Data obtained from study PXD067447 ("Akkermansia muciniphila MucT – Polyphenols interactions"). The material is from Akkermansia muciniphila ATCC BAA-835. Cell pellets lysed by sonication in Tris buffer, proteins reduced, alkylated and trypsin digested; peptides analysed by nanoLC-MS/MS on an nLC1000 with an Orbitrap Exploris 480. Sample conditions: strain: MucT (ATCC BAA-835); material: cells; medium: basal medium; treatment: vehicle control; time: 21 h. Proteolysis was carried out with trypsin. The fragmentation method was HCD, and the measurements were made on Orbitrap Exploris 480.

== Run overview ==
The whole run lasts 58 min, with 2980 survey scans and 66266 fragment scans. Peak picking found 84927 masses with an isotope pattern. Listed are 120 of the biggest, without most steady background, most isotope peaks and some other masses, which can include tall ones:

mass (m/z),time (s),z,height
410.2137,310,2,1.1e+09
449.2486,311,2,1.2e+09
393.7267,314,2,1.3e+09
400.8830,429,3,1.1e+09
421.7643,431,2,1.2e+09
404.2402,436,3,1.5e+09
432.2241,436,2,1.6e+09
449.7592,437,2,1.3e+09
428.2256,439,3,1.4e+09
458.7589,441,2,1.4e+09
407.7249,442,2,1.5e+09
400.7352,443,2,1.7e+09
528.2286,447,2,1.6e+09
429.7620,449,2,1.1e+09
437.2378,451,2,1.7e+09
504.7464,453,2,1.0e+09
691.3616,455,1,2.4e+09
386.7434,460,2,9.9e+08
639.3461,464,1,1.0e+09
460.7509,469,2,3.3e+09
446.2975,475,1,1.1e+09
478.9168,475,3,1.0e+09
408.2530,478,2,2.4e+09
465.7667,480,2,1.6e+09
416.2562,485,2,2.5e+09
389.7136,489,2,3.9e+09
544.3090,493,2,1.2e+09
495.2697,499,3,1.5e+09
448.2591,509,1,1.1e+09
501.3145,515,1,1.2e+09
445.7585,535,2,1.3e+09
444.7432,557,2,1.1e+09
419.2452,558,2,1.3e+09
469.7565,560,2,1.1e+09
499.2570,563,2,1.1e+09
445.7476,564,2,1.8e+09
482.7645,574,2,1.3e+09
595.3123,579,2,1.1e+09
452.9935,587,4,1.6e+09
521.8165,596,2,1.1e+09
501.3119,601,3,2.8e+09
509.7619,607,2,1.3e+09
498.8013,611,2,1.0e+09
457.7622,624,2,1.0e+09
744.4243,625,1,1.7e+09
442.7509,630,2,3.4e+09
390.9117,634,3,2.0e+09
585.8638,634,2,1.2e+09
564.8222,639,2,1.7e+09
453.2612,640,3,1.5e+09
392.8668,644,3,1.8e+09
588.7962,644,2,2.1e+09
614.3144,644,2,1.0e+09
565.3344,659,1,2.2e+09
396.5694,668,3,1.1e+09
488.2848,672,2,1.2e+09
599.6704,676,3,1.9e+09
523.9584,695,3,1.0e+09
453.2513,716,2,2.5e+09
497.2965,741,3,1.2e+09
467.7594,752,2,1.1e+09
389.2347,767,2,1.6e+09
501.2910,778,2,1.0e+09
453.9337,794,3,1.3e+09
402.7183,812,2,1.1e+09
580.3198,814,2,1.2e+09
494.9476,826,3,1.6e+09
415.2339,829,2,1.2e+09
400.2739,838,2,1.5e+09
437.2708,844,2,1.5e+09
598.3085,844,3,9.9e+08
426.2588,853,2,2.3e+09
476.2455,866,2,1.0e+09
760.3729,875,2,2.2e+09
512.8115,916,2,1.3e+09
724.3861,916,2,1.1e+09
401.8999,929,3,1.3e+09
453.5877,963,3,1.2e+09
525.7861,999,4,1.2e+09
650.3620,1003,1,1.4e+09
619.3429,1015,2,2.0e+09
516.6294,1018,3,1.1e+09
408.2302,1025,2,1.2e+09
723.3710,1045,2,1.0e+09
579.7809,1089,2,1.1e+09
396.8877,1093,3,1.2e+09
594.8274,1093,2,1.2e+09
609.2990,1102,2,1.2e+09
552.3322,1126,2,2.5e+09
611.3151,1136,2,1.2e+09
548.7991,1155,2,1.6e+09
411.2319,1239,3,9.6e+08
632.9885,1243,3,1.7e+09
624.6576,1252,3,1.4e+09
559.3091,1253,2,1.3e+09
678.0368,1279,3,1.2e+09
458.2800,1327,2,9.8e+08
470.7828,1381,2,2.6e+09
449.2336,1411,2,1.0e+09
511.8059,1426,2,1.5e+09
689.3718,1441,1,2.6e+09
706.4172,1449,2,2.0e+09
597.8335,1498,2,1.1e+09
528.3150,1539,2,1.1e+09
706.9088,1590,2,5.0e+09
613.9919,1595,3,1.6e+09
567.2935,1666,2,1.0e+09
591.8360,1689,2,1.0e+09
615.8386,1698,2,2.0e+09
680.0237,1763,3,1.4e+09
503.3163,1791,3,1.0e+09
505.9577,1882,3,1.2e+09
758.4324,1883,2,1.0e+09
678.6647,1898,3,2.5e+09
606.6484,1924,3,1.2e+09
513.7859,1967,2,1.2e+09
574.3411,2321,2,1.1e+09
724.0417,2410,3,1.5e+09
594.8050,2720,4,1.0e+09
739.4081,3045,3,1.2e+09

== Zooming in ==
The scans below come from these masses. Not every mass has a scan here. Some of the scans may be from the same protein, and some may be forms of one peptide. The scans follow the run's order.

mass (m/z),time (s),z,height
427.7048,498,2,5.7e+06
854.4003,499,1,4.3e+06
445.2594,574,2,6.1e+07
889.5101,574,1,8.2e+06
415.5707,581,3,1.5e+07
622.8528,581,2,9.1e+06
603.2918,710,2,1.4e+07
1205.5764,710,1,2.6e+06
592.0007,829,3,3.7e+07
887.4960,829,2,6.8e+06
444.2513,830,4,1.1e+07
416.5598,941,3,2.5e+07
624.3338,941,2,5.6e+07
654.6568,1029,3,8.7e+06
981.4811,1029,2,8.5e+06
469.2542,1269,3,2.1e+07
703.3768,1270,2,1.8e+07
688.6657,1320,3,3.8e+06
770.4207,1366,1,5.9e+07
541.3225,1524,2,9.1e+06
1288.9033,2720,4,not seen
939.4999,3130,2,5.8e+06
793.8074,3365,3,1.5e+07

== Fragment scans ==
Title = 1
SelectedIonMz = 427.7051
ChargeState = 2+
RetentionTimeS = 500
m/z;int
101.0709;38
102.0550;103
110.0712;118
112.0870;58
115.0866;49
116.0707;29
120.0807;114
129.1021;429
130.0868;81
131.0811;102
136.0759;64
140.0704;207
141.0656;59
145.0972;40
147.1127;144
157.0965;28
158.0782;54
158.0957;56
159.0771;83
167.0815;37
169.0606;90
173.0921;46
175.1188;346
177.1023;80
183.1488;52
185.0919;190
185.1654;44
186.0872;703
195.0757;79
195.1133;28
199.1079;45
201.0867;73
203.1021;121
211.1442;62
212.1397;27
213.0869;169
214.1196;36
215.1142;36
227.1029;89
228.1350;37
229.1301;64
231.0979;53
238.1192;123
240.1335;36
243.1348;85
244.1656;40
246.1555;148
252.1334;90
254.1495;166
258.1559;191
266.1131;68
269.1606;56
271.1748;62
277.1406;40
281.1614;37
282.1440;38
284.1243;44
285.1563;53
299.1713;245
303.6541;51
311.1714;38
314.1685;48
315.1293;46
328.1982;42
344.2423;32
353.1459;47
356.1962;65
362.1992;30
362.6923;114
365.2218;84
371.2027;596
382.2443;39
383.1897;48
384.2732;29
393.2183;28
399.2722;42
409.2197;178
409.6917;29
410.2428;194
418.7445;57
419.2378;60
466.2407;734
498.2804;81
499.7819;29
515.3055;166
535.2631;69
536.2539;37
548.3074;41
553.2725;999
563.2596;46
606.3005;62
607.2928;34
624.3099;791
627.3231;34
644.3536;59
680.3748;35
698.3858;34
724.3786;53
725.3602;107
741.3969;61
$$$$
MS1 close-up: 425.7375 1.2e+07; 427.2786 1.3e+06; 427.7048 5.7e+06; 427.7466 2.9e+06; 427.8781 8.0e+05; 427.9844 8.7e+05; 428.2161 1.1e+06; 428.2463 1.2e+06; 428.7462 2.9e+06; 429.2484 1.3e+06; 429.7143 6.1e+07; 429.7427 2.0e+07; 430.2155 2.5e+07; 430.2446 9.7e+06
Peak identities:
- y5, 553.2725
- y6, 624.3099
- y4, 466.2407
- y1, 175.1188
- y3, 409.2197
- b2-H2O, 213.0869
- y2, 246.1555
- a2, 203.1021
- y7, 725.3602
- a1, 102.0550
- y5-H2O, 535.2631
- y2-NH3, 229.1301
- imm. Y, 136.0759
- y6-H2O, 606.3005
- imm. R-NH3, 112.0870
- b2, 231.0979
- y6-H2O^2, 303.6541
- b3-H2O, 284.1243
- y5^2, 277.1406
Putative peptide: ETASGYAR
Estimated probability: 99%

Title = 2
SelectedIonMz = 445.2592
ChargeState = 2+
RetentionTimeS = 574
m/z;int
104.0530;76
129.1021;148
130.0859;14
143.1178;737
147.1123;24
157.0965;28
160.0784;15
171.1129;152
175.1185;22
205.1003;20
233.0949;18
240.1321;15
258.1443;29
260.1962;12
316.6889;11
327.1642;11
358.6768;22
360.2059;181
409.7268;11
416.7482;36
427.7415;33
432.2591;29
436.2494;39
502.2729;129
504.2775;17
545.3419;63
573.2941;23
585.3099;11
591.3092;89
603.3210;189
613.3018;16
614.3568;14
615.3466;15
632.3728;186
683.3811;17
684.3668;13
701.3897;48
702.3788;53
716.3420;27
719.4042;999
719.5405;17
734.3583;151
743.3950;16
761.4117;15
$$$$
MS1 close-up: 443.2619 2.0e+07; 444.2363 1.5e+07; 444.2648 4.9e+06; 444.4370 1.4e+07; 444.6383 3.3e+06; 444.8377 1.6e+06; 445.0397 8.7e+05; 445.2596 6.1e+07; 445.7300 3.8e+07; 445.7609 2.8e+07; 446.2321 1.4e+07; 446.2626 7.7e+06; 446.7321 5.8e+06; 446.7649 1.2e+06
Peak identities:
- y6, 719.4042
- a2, 143.1178
- y5, 632.3728
- y6^2, 360.2059
- b2, 171.1129
- y1-H2O, 129.1021
- y4, 545.3419
- y6-NH3, 702.3788
- y6-H2O, 701.3897
- p-H2O^2, 436.2494
- y7^2, 416.7482
- y3, 432.2591
- b3, 258.1443
- y1, 147.1123
- b7, 743.3950
- b3-H2O, 240.1321
- y5-NH3, 615.3466
- b6, 614.3568
- y1-NH3, 130.0859
- y5^2, 316.6889
- b4-H2O, 327.1642
Putative peptide: GISSLREK
Estimated probability: 99%
Apparently also in the isolation window: GVMTGAQAR (2+), giving b2 157.0965, y1 175.1185, y5 502.2729, y6 603.3210, b8 716.3420, y7 734.3583

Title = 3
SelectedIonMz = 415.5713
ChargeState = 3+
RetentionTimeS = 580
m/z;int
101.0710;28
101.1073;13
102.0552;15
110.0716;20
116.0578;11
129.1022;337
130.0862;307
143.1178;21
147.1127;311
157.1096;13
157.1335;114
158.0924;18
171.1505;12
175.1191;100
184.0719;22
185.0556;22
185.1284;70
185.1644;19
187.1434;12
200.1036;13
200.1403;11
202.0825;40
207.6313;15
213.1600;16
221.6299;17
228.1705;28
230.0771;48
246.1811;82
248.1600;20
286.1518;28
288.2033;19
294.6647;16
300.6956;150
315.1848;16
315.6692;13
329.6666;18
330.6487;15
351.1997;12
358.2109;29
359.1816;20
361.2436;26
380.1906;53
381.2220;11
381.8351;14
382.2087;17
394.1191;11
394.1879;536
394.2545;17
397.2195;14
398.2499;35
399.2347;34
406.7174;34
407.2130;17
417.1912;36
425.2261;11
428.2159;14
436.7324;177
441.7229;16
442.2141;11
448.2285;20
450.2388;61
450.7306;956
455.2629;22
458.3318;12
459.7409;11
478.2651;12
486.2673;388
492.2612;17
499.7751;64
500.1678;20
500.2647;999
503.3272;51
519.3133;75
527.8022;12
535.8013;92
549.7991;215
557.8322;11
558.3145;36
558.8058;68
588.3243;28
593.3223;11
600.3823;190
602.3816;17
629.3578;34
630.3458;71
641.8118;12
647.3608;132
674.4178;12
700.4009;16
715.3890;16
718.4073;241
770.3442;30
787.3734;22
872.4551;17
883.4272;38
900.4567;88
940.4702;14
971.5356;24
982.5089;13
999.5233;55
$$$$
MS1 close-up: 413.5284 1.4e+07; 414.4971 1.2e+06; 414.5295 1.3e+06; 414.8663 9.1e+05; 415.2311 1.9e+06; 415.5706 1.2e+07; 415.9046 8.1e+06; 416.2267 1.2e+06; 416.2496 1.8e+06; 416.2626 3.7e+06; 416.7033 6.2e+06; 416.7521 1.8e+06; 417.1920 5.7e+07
Peak identities:
- b8^2, 500.2647
- b7^2, 450.7306
- b6^2, 394.1879
- y1-H2O, 129.1022
- y1, 147.1127
- y1-NH3, 130.0862
- b9^2, 549.7991
- y9-H2O^2, 535.8013
- b7, 900.4567
- y2, 246.1811
- b8, 999.5233
- b7-NH3, 883.4272
- b6-NH3, 770.3442
- b4^2, 286.1518
- y2-H2O, 228.1705
- b6, 787.3734
- int LV-CO, 185.1644
- b5^2, 329.6666
- a7, 872.4551
- b3^2, 221.6299
- b7-H2O^2, 441.7229
- int LV, 213.1600
- imm. E, 102.0552
- imm. K, 101.1073
- b2^2, 157.1096
- y4, 458.3318
- b3-NH3, 425.2261
- b7-NH3^2, 442.2141
Putative peptide: RREESELVVK
Estimated probability: 99%

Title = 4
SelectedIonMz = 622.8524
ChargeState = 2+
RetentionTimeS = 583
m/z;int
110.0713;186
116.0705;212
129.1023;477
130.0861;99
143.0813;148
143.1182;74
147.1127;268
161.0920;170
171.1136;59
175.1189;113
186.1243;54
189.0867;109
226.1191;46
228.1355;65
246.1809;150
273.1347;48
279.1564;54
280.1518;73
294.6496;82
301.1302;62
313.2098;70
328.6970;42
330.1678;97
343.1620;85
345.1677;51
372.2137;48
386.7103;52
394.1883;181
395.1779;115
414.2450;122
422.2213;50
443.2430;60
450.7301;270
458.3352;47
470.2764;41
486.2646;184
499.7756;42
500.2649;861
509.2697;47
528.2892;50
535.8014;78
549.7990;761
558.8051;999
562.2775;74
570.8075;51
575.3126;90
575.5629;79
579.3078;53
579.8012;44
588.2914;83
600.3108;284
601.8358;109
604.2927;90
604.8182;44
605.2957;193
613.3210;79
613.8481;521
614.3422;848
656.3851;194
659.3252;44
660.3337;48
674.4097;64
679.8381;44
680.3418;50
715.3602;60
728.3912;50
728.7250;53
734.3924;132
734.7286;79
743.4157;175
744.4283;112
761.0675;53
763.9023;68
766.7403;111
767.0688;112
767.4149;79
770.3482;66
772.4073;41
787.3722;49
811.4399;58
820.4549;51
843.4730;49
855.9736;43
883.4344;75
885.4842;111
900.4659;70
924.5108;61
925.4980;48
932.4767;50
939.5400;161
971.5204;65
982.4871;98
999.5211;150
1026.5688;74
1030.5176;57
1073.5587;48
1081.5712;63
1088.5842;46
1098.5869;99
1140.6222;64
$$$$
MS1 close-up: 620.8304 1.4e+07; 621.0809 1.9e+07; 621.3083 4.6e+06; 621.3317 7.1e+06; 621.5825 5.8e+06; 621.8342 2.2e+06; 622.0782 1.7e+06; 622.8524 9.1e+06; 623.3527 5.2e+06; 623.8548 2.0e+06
Same neutral mass as scan 3, in a different charge state and at about the same time. Shared peaks include that scan's b6^2, b7^2, b8, b8^2, b9^2, y1, y2 and y4.
Peak identities:
- b8^2, 500.2649
- p-NH3^2, 614.3422
- b9^2, 549.7990
- p-H2O^2, 613.8481
- y1-H2O, 129.1023
- b7^2, 450.7301
- y1, 147.1127
- b6^2, 394.1883
- y2, 246.1809
- b8, 999.5211
- y1-NH3, 130.0861
- b9, 1098.5869
- b8-NH3, 982.4871
- int SEL, 330.1678
- y9-H2O^2, 535.8014
- b7-NH3, 883.4344
- b2, 313.2098
- b6-NH3, 770.3482
- a8, 971.5204
- y6, 674.4097
- b9-NH3, 1081.5712
- b6, 787.3722
- y4, 458.3352
Putative peptide: RREESELVVK
Estimated probability: 99%

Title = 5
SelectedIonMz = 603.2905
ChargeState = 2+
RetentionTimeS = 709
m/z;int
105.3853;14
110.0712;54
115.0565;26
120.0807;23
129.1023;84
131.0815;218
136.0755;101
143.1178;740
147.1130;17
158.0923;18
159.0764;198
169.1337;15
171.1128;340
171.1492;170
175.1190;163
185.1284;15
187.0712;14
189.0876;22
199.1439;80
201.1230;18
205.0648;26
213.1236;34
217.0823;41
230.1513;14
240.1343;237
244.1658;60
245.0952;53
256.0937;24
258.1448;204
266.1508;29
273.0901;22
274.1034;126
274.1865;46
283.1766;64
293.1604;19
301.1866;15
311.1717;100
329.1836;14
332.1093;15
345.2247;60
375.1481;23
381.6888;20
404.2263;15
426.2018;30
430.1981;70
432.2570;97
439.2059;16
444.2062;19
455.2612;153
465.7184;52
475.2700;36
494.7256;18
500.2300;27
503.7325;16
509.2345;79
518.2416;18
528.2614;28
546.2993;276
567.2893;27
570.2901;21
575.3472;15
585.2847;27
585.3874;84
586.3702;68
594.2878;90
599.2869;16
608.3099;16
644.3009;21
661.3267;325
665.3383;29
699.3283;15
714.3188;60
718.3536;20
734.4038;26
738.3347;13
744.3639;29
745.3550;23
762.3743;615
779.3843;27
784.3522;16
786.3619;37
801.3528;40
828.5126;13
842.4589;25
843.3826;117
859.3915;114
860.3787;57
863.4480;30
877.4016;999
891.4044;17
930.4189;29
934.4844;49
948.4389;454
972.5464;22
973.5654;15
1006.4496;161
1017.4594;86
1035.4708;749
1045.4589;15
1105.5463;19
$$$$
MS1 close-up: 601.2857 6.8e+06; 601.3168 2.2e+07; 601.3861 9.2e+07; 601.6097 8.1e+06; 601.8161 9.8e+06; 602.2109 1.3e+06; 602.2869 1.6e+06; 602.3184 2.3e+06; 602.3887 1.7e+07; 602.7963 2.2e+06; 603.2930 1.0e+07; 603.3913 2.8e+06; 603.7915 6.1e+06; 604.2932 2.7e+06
Peak identities:
- y8, 877.4016
- y10, 1035.4708
- a2, 143.1178
- y7, 762.3743
- y9, 948.4389
- b2, 171.1128
- y6, 661.3267
- y5, 546.2993
- b3-H2O, 240.1343
- int SA-CO, 131.0815
- b3, 258.1448
- int SA, 159.0764
- y1, 175.1190
- int SAD, 274.1034
- y8-H2O, 859.3915
- b4-H2O, 311.1717
- y4, 432.2570
- p-H2O^2, 594.2878
- y10-H2O, 1017.4594
- y10-H2O^2, 509.2345
- y8-H2O^2, 430.1981
- y3, 345.2247
- y8-NH3, 860.3787
- y9-H2O^2, 465.7184
- y2, 274.1865
- int DT, 217.0823
- b5-H2O, 426.2018
- y7-H2O, 744.3639
- int SAD-H2O, 256.0937
- int SADT, 375.1481
- y7-NH3, 745.3550
- int DT-CO, 189.0876
- y6-NH3, 644.3009
- y7^2, 381.6888
- b5, 444.2062
- y1-NH3, 158.0923
- int LS, 201.1230
- y10^2, 518.2416
- y8^2, 439.2059
- a4, 301.1866
- int DTD, 332.1093
- b4, 329.1836
- a3, 230.1513
- int AD, 187.0712
Putative peptide: GLSADTDNSAVR
Estimated probability: 99%
Apparently also in the isolation window: VVYGSEDPNPK (2+), giving y1 147.1130, b2 199.1439, y2 244.1658, y4 455.2612, y5 570.2901, y6 699.3283, y7 786.3619, y8 843.3826, y9 1006.4496

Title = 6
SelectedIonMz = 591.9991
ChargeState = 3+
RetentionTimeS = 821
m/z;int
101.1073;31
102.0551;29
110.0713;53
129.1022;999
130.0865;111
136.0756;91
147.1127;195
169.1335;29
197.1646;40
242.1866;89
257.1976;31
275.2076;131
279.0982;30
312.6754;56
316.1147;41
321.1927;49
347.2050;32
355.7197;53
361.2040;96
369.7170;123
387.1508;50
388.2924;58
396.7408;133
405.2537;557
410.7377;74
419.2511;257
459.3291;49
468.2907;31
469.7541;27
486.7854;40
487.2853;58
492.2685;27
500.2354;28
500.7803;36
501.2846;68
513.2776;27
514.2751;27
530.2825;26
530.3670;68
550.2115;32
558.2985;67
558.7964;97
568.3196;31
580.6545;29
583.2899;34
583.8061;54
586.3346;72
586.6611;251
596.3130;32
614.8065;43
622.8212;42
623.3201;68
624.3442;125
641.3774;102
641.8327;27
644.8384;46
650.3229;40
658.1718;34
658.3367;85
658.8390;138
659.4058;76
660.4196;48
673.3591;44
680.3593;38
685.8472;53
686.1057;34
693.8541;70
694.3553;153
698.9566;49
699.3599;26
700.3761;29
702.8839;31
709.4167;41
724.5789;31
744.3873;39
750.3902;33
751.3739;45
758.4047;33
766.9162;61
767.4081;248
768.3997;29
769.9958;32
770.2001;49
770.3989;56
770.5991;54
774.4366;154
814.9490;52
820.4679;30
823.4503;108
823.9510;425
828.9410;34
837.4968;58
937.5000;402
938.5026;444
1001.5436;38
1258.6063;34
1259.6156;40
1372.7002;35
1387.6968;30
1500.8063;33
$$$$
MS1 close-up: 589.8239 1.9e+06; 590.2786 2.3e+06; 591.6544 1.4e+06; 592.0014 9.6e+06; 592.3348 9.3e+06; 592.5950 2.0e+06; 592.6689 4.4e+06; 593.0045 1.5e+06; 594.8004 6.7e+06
Peak identities:
- y1-H2O, 129.1022
- y8 M+1, 938.5026
- y8, 937.5000
- b7^2, 419.2511
- y1, 147.1127
- y7, 774.4366
- y2, 275.2076
- y11^2, 624.3442
- b6^2, 369.7170
- y1-NH3, 130.0865
- y14^2, 823.4503
- b5, 641.3774
- y10-NH3^2, 558.7964
- b6-NH3^2, 361.2040
- imm. Y, 136.0756
- b2, 242.1866
- b11^2, 658.3367
- y6, 659.4058
- b7-NH3^2, 410.7377
- b12^2, 693.8541
- y5, 530.3670
- b9^2, 558.2985
- y13^2, 766.9162
- b7, 837.4968
- y3, 388.2924
- b5-NH3^2, 312.6754
- int DEAA, 387.1508
- b5^2, 321.1927
- y4, 459.3291
- b10^2, 622.8212
- int DEA, 316.1147
- b8^2, 500.7803
- b13^2, 750.3902
- y2-H2O, 257.1976
- a1, 101.1073
- b7-NH3, 820.4679
- imm. E, 102.0551
- b8-NH3^2, 492.2685
- int LERN, 513.2776
Putative peptide: KLERNPVYDEAALKK
Estimated probability: 99%

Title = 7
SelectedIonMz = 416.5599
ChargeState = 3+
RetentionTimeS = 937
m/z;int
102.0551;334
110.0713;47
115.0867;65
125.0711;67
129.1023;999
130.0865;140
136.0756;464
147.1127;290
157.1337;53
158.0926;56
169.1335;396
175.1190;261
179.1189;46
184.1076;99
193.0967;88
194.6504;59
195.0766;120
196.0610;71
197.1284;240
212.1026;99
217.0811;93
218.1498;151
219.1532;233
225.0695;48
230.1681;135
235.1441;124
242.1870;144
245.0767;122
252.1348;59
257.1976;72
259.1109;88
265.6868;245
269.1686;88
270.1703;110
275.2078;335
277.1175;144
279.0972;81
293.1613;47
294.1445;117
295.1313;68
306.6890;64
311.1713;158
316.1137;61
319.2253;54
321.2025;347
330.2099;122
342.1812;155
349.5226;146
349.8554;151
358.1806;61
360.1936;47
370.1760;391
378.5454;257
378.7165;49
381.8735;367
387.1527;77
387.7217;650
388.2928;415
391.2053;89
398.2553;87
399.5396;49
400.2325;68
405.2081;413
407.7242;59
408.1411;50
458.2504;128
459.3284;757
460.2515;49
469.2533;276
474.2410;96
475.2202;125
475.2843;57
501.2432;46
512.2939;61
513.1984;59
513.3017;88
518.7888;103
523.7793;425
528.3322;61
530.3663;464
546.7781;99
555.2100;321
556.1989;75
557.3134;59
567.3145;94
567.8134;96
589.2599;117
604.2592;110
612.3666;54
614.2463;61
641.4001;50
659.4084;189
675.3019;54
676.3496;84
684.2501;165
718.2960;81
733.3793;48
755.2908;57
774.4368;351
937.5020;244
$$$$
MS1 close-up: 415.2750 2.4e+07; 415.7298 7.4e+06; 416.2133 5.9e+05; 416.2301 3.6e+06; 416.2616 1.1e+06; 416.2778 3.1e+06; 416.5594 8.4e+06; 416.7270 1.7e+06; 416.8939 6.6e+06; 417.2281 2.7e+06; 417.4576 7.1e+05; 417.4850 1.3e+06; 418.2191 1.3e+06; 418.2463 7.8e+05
Compared with scan 6, the neutral mass is about 526.32 Da lighter. Recurring here: that scan's y1, y2, y3, y4, y5, y6, y7 and y8. Moved by the same mass: scan 6's b7 to 311.1713 (b3 here).
Peak identities:
- y1-H2O, 129.1023
- y4, 459.3284
- y7^2, 387.7217
- imm. Y, 136.0756
- y5, 530.3663
- y3, 388.2928
- int PV-CO, 169.1335
- y7, 774.4368
- y6-H2O^2, 321.2025
- y2, 275.2078
- imm. E, 102.0551
- y1, 147.1127
- y8^2, 469.2533
- y10^3, 378.5454
- y5^2, 265.6868
- y8, 937.5020
- int PV, 197.1284
- y6, 659.4084
- b3, 311.1713
- int LK, 242.1870
- y1-NH3, 130.0865
- y4^2, 230.1681
- int PVYD, 475.2202
- int DE, 245.0767
- y6^2, 330.2099
- b2-NH3, 195.0766
- b5, 589.2599
- b3-NH3, 294.1445
- int PVYDE, 604.2592
- y9^2, 518.7888
- a2, 184.1076
- b2, 212.1026
- y10^2 M+1, 567.8134
- y10^2, 567.3145
- int DE-CO, 217.0811
- int YD, 279.0972
- int DEAA, 387.1527
- y2-H2O, 257.1976
- int DEA, 316.1137
- y3^2, 194.6504
- int PVYDEA, 675.3019
- int YDE, 408.1411
- y6-H2O, 641.4001
- y7-H2O^2, 378.7165
- y8-H2O^2, 460.2515
- b3-H2O, 293.1613
- int PVY, 360.1936
Putative peptide: NPVYDEAALKK
Estimated probability: 99%

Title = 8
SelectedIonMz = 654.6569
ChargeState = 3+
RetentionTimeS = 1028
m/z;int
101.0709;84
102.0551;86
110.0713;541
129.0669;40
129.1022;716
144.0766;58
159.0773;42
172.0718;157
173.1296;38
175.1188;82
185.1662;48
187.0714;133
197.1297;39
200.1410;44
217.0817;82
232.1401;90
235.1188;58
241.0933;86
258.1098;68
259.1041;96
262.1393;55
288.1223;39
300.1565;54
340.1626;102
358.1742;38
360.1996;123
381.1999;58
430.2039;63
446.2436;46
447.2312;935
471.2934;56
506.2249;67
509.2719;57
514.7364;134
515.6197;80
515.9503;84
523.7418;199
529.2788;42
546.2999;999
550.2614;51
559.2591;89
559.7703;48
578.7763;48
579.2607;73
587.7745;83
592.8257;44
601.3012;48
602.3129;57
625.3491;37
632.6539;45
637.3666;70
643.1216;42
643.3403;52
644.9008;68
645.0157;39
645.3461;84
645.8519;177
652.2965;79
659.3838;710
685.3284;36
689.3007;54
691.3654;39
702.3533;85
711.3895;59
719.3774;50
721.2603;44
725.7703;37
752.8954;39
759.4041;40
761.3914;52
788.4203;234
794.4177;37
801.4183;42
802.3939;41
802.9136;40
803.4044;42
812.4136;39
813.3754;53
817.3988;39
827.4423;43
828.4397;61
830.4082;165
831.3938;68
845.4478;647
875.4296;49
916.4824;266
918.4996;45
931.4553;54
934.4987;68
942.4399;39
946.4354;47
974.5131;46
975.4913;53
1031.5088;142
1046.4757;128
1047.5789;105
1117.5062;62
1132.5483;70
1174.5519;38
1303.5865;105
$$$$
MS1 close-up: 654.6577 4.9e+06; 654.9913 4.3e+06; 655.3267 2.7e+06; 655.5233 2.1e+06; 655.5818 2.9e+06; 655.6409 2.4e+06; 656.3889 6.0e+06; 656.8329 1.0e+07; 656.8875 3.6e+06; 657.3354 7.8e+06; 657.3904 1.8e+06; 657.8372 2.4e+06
Peak identities:
- y5, 546.2999
- y4, 447.2312
- y6, 659.3838
- y8, 845.4478
- y9, 916.4824
- y7, 788.4203
- b10^2, 523.7418
- b8, 830.4082
- b2, 172.0718
- y10, 1031.5088
- b10-H2O^2, 514.7364
- int DA, 187.0714
- b10, 1046.4757
- y3, 360.1996
- b13, 1303.5865
- b4-H2O, 340.1626
- b3, 259.1041
- y2, 232.1401
- b11^2, 559.2591
- imm. E, 102.0551
- b3-H2O, 241.0933
- b7, 702.3533
- imm. Q, 101.0709
- b12^2, 587.7745
- y1, 175.1188
- int DT, 217.0817
- b13^2, 652.2965
- b12-NH3^2, 579.2607
- y11, 1132.5483
- int AGE, 258.1098
- y4-NH3, 430.2039
- b11, 1117.5062
- a2, 144.0766
- b9, 931.4553
- int GEL, 300.1565
- b8-NH3, 813.3754
- b11-H2O^2, 550.2614
- b12-H2O^2, 578.7763
- b6, 601.3012
- y8-H2O, 827.4423
- y5-NH3, 529.2788
- int DA-CO, 159.0773
- int AG, 129.0669
- b4, 358.1742
- b12, 1174.5519
- b7-NH3, 685.3284
Putative peptide: NGSVKDTQTDAGELVSQGR
Estimated probability: 99%

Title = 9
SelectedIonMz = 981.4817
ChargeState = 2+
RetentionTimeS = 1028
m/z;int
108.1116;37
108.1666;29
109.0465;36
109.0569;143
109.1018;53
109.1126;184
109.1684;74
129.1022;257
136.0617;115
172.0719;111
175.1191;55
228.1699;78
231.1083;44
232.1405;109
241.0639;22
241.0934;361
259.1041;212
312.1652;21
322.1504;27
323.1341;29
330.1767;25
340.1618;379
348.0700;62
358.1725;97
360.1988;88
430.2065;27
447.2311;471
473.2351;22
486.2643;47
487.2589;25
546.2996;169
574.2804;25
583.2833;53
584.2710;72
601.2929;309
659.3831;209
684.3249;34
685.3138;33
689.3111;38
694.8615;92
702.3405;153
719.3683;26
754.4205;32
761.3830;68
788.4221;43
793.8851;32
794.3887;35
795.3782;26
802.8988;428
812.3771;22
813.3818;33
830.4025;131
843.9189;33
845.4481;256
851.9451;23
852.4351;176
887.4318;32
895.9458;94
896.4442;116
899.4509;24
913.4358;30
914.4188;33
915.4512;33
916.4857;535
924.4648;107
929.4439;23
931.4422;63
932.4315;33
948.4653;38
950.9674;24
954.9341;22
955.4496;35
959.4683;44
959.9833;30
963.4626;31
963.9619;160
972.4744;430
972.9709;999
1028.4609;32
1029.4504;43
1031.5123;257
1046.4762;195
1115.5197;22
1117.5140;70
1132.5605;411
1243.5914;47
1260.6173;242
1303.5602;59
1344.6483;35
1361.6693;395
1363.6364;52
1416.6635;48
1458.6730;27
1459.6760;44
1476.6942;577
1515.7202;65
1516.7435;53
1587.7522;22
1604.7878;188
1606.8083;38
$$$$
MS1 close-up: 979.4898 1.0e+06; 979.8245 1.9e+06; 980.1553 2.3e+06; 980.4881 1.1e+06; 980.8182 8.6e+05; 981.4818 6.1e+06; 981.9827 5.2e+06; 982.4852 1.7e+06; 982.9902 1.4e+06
The same neutral mass as scan 8, at another charge and at about the same time. Recurring here: scan 8's y4, y5, y6, y7, y8, y9, y10 and y11.
Peak identities:
- p-NH3^2, 972.9709
- y14, 1476.6942
- y9, 916.4857
- y4, 447.2311
- p-H2O^2, 972.4744
- y15^2, 802.8988
- y11, 1132.5605
- y13, 1361.6693
- b4-H2O, 340.1618
- b3-H2O, 241.0934
- b6, 601.2929
- y10, 1031.5123
- y8, 845.4481
- y12, 1260.6173
- b3, 259.1041
- y6, 659.3831
- b10, 1046.4762
- y15, 1604.7878
- y16^2, 852.4351
- y5, 546.2996
- b7, 702.3405
- b8, 830.4025
- y17^2 M+1, 896.4442
- b2, 172.0719
- y2, 232.1405
- y18^2, 924.4648
- b4, 358.1725
- y17^2, 895.9458
- y3, 360.1988
- int VK, 228.1699
- b6-NH3, 584.2710
- b11, 1117.5140
- b15, 1515.7202
- b9, 931.4422
- y1, 175.1191
- b6-H2O, 583.2833
- b14, 1416.6635
- b5, 486.2643
- y12-NH3, 1243.5914
- y14-NH3, 1459.6760
- a3, 231.1083
- b10-NH3, 1029.4504
- y7, 788.4221
- y15-NH3^2, 794.3887
- y13-NH3, 1344.6483
- b7-H2O, 684.3249
- b7-NH3, 685.3138
- y18-H2O^2, 915.4512
- b8-NH3, 813.3818
- y16-NH3^2, 843.9189
- b9-NH3, 914.4188
- y15-H2O^2, 793.8851
- y17-NH3^2, 887.4318
- b10-H2O, 1028.4609
- b9-H2O, 913.4358
- y4-NH3, 430.2065
- y14-H2O, 1458.6730
- a4, 330.1767
- y9-NH3, 899.4509
- int KDTQ, 473.2351
- y15-NH3, 1587.7522
Putative peptide: NGSVKDTQTDAGELVSQGR
Estimated probability: 99%

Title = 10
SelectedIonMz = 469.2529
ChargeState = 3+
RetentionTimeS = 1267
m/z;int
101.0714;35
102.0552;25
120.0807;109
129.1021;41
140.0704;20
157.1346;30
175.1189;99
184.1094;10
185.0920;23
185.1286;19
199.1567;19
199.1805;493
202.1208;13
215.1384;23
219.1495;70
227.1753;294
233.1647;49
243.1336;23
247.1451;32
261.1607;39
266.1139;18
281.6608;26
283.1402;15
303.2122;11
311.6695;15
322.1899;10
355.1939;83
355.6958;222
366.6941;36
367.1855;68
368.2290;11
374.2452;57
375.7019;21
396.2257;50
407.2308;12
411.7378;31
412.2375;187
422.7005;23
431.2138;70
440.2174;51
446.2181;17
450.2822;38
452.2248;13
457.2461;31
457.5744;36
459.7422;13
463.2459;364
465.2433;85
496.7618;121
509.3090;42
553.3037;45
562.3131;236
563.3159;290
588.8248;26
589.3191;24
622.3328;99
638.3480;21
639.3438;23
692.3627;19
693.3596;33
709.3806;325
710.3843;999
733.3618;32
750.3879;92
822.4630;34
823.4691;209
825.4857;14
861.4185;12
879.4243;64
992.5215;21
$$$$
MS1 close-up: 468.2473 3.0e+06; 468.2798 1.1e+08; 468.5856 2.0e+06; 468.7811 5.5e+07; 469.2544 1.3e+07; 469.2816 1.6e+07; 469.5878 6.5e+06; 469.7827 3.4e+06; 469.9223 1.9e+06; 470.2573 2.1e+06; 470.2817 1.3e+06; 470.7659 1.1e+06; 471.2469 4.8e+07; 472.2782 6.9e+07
Peak identities:
- p-H2O^3, 463.2459
- y8^2, 496.7618
- imm. F, 120.0807
- y1, 175.1189
- y5, 622.3328
- y6, 750.3879
- y7-H2O^2, 431.2138
- y6-NH3^2, 367.1855
- y7, 879.4243
- y7^2, 440.2174
- b4-H2O, 396.2257
- y9^2, 553.3037
- b5-H2O, 509.3090
- y3, 450.2822
- y6-H2O^2, 366.6941
- a1, 101.0714
- y6-NH3, 733.3618
- y10^2, 588.8248
- imm. E, 102.0552
- y11^2, 639.3438
- b6-H2O, 638.3480
- y8, 992.5215
- y6^2, 375.7019
- y5^2, 311.6695
- b3-H2O, 283.1402
- a2, 202.1208
- y7-H2O, 861.4185
- y2, 322.1899
Putative peptide: QTALLEQGDKFR
Estimated probability: 99%
Apparently also in the isolation window: ILFVGCKR (2+), giving b2 227.1753, y2 303.2122, b3 374.2452, y5 562.3131, y6 709.3806, y7 822.4630

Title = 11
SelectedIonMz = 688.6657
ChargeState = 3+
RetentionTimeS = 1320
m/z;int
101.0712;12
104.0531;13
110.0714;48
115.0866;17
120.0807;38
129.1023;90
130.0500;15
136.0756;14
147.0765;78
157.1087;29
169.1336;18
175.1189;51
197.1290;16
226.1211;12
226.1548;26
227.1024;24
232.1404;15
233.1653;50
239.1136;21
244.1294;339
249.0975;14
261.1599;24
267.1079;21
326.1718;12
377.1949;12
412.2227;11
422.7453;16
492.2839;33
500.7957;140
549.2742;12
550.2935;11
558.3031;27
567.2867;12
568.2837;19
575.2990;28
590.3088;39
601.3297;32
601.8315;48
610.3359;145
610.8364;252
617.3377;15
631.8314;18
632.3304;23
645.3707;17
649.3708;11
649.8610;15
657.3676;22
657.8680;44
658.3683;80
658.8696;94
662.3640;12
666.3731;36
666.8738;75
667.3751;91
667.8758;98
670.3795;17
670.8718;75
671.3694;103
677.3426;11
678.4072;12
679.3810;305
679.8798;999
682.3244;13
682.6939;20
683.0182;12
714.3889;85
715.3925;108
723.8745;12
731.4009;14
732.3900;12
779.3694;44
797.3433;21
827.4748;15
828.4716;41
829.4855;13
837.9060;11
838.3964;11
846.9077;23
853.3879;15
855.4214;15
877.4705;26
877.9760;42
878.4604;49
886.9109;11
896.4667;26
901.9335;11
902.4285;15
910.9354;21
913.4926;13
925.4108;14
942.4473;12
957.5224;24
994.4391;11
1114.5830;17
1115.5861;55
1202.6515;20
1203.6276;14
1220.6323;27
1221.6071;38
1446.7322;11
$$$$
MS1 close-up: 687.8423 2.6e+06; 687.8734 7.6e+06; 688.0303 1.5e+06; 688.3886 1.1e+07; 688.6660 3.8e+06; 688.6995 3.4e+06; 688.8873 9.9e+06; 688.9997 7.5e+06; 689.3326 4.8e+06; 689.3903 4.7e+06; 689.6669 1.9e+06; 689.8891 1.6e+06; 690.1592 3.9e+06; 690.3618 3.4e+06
Peak identities:
- y2, 244.1294
- y1, 147.0765
- b8-H2O, 878.4604
- imm. H, 110.0714
- b8, 896.4667
- y2-NH3, 227.1024
- b15^2, 846.9077
- a2, 239.1136
- b2, 267.1079
- b16^2, 910.9354
- b16-NH3^2, 902.4285
- y1-NH3, 130.0500
- b11-H2O, 1203.6276
- b2-H2O, 249.0975
- imm. M, 104.0531
- b3-H2O, 377.1949
- y2-H2O, 226.1211
- imm. Q, 101.0712
- b15-H2O^2, 837.9060
- b16-H2O^2, 901.9335
- b15-NH3^2, 838.3964
Putative peptide: EHKIGISMPVEQNNDQPQ
Estimated probability: 90%

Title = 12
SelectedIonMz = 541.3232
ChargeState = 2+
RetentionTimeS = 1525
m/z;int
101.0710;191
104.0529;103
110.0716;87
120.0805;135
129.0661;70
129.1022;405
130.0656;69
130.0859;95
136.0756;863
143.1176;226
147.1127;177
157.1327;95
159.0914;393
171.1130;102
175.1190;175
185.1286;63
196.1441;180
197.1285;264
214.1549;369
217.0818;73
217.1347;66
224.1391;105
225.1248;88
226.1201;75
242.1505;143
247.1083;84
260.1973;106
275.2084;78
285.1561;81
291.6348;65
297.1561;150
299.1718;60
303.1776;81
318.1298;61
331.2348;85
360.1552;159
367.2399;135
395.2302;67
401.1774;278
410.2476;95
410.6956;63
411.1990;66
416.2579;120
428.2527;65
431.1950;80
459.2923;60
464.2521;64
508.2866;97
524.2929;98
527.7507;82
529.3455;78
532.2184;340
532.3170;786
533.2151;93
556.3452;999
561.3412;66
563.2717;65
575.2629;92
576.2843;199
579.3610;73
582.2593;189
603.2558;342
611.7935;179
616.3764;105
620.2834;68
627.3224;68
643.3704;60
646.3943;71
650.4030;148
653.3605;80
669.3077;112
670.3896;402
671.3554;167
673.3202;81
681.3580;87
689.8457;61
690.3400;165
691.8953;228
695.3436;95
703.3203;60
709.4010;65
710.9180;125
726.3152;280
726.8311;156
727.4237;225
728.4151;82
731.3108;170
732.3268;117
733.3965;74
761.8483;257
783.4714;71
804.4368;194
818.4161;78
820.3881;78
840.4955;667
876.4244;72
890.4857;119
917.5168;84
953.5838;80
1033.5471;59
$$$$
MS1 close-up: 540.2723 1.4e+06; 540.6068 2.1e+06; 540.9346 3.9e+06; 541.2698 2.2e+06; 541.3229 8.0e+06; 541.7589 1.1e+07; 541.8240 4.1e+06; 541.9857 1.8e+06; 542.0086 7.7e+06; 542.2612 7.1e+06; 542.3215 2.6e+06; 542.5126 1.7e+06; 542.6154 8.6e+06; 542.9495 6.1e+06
Peak identities:
- y6, 556.3452
- p-H2O^2, 532.3170
- y9, 840.4955
- y1-H2O, 129.1022
- y7, 670.3896
- a2, 214.1549
- b9-H2O, 804.4368
- a1, 101.0710
- y1, 147.1127
- int PGAA, 297.1561
- b2, 242.1505
- y2, 260.1973
- b2-H2O, 224.1391
- b5-H2O, 508.2866
- y1-NH3, 130.0859
- b2-NH3, 225.1248
- y3, 331.2348
- b10-H2O, 917.5168
- int GLN, 285.1561
- y10, 953.5838
- y7-NH3, 653.3605
- int PGA, 226.1201
- b8-H2O, 733.3965
- y8, 783.4714
- b4-NH3, 395.2302
- b3, 299.1718
- y5, 459.2923
Putative peptide: QLGLNPGAALK
Estimated probability: 99%

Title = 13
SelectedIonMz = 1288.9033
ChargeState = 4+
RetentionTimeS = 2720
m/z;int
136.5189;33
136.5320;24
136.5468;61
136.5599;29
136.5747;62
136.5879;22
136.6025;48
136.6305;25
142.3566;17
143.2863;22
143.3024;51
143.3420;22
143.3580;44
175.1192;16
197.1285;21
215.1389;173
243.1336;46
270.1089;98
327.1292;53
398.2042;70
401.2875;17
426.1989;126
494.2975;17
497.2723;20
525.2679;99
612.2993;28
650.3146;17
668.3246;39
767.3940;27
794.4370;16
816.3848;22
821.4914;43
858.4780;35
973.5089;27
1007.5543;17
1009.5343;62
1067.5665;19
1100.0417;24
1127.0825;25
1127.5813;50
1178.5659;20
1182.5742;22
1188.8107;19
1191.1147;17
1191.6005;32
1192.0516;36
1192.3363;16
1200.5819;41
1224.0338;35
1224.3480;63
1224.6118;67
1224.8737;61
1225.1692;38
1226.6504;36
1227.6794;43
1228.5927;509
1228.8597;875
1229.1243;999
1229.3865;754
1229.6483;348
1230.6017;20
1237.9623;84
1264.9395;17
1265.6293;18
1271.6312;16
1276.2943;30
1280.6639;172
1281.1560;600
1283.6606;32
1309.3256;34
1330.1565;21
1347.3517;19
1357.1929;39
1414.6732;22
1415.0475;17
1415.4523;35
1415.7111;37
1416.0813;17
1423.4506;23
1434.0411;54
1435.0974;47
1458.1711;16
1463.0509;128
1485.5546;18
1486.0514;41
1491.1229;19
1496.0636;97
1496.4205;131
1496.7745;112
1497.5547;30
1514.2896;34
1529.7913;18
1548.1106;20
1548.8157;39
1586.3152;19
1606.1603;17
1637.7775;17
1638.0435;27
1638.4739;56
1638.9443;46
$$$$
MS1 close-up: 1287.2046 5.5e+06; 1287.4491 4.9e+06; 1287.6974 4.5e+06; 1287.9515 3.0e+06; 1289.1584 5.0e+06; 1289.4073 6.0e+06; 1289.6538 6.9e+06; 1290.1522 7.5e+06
Peak identities: no ion series assigned
Putative peptide: unassigned

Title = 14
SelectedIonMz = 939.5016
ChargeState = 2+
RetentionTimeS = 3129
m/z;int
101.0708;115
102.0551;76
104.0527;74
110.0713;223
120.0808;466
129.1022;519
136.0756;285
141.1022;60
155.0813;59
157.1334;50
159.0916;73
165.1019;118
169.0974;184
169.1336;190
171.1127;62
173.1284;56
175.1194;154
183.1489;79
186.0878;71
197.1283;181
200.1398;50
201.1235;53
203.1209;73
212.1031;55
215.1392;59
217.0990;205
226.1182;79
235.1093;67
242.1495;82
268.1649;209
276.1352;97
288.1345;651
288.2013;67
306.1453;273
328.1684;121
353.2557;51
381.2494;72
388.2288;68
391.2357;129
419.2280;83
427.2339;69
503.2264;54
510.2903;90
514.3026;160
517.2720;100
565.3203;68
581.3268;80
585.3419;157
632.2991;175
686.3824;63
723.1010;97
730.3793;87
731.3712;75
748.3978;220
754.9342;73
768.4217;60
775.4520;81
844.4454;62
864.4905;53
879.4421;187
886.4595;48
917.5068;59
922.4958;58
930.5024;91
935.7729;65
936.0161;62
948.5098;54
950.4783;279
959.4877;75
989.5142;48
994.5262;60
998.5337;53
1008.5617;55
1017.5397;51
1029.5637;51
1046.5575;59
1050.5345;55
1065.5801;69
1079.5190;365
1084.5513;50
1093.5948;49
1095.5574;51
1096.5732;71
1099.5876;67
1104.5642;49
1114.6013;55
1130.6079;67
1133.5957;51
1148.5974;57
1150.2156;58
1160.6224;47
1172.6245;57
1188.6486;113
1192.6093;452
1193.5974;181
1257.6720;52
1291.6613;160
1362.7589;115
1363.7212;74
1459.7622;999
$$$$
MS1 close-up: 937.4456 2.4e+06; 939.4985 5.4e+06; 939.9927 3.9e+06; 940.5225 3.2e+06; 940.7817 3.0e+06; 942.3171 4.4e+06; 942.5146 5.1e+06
Peak identities:
- y13, 1459.7622
- b3-H2O, 288.1345
- imm. F, 120.0808
- y10, 1192.6093
- y9, 1079.5190
- imm. Y, 136.0756
- y8, 950.4783
- b3, 306.1453
- y6, 748.3978
- int PAV, 268.1649
- b2-H2O, 217.0990
- y7, 879.4421
- int PA, 169.0974
- y11, 1291.6613
- y4, 514.3026
- y5, 585.3419
- y1, 175.1194
- a4, 391.2357
- p-H2O^2, 930.5024
- int PAVIE, 510.2903
- y13^2, 730.3793
- b4, 419.2280
- int PAVIEA, 581.3268
- imm. E, 102.0551
- y6-NH3, 731.3712
- imm. M, 104.0527
- int LPAV, 381.2494
- b11, 1130.6079
- y2, 288.2013
- b2, 235.1093
- b7, 686.3824
- int AV, 171.1127
- int PA-CO, 141.1022
Putative peptide: FSALPAVIEAMYAPELR
Estimated probability: 99%

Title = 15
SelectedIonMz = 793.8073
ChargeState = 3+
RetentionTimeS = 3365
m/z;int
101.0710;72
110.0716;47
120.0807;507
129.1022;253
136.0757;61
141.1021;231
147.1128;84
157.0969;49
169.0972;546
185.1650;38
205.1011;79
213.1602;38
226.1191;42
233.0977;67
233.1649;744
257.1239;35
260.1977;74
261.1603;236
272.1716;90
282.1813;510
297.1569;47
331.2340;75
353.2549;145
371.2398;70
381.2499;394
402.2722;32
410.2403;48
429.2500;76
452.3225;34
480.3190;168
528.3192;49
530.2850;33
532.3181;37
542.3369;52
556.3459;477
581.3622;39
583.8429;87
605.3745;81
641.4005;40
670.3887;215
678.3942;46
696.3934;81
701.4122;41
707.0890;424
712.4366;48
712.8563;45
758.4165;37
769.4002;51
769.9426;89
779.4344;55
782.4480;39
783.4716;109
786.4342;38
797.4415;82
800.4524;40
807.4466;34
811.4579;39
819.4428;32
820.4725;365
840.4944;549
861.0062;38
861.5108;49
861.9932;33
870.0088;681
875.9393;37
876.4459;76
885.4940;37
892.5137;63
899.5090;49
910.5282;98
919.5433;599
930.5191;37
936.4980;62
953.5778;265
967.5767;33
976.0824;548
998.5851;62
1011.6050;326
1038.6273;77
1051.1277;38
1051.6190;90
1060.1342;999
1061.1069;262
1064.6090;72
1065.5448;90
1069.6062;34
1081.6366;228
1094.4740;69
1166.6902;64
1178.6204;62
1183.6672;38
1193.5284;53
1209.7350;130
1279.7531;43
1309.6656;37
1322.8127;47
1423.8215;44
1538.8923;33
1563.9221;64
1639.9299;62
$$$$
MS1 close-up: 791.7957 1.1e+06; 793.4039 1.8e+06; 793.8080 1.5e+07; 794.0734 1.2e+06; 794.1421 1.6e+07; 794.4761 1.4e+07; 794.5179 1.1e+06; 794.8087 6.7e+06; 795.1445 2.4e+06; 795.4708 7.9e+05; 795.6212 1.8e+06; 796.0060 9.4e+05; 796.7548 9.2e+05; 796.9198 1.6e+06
Against scan 12, this peptide measures about 1297.77 Da heavier. Shared peaks include scan 12's y1, y2, y3, y6, y7, y8, y9 and y10.
Peak identities:
- y21^2, 1060.1342
- a2, 233.1649
- y17^2, 870.0088
- y18^2, 919.5433
- y9, 840.4944
- y19^2, 976.0824
- int PA, 169.0972
- int LPA, 282.1813
- imm. F, 120.0807
- y6, 556.3459
- y21^3, 707.0890
- int PALV, 381.2499
- y16^2, 820.4725
- y20^2, 1011.6050
- y10, 953.5778
- y1-H2O, 129.1022
- b2, 261.1603
- int PA-CO, 141.1021
- y11, 1081.6366
- y7, 670.3887
- int PALVV, 480.3190
- y12, 1209.7350
- y8, 783.4716
- y18-H2O^2, 910.5282
- y15^2, 769.9426
- y1, 147.1128
- y12^2, 605.3745
- b4, 429.2500
- y3, 331.2340
- y2, 260.1977
- imm. Q, 101.0710
- y11-NH3, 1064.6090
- y16, 1639.9299
- b5, 542.3369
- y17-H2O^2 M+1, 861.5108
- y14^2, 712.4366
- int PGAAL, 410.2403
- y13, 1322.8127
- int PGAA, 297.1569
- int PGA, 226.1191
- b6, 641.4005
- int PALVVT, 581.3622
- int LV, 213.1602
- y21-H2O^2, 1051.1277
- int LV-CO, 185.1650
- y17-H2O^2, 861.0062
- y15, 1538.8923
- y19-NH3^2, 967.5767
- y4, 402.2722
Putative peptide: FLPALVVTDTLKQLGLNPGAALK
Estimated probability: 99%

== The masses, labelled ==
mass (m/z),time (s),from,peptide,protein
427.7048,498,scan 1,ETASGYAR,Alpha-2-macroglobulin domain protein (B2ULJ9)
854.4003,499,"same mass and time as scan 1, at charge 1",ETASGYAR,Alpha-2-macroglobulin domain protein (B2ULJ9)
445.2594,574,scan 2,GISSLREK,Alpha-2-macroglobulin domain protein (B2ULJ9)
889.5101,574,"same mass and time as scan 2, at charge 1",GISSLREK,Alpha-2-macroglobulin domain protein (B2ULJ9)
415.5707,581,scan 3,RREESELVVK,Alpha-2-macroglobulin domain protein (B2ULJ9)
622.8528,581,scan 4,RREESELVVK,Alpha-2-macroglobulin domain protein (B2ULJ9)
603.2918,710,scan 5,GLSADTDNSAVR,Alpha-2-macroglobulin domain protein (B2ULJ9)
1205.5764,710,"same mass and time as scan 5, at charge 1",GLSADTDNSAVR,Alpha-2-macroglobulin domain protein (B2ULJ9)
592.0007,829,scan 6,KLERNPVYDEAALKK,Alpha-2-macroglobulin domain protein (B2ULJ9)
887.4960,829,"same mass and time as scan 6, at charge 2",KLERNPVYDEAALKK,Alpha-2-macroglobulin domain protein (B2ULJ9)
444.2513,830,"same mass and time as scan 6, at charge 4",KLERNPVYDEAALKK,Alpha-2-macroglobulin domain protein (B2ULJ9)
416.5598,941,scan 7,NPVYDEAALKK,Alpha-2-macroglobulin domain protein (B2ULJ9)
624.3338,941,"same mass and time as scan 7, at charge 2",NPVYDEAALKK,Alpha-2-macroglobulin domain protein (B2ULJ9)
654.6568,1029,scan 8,NGSVKDTQTDAGELVSQGR,Alpha-2-macroglobulin domain protein (B2ULJ9)
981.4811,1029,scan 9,NGSVKDTQTDAGELVSQGR,Alpha-2-macroglobulin domain protein (B2ULJ9)
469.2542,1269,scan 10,QTALLEQGDKFR,Alpha-2-macroglobulin domain protein (B2ULJ9)
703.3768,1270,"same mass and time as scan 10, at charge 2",QTALLEQGDKFR,Alpha-2-macroglobulin domain protein (B2ULJ9)
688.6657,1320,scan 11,EHKIGISMPVEQNNDQPQ,Alpha-2-macroglobulin domain protein (B2ULJ9)
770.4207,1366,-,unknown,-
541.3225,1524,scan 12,QLGLNPGAALK,Alpha-2-macroglobulin domain protein (B2ULJ9)
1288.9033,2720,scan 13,unknown,-
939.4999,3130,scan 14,FSALPAVIEAMYAPELR,Alpha-2-macroglobulin domain protein (B2ULJ9)
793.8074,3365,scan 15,FLPALVVTDTLKQLGLNPGAALK,Alpha-2-macroglobulin domain protein (B2ULJ9)

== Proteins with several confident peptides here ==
- Scans 1, 2, 3, 4, 5, 6, 7, 8, 9, 10, 11, 12, 14 and 15: 12 peptides of Alpha-2-macroglobulin domain protein (Amuc_1565, B2ULJ9). These scans cover residues 1435-1446, 1524-1533, 1564-1586, 1608-1622, 1627-1634, 1690-1701, 1972-1990, 2039-2046, 2087-2103 and 2108-2125 of its 2125 residues.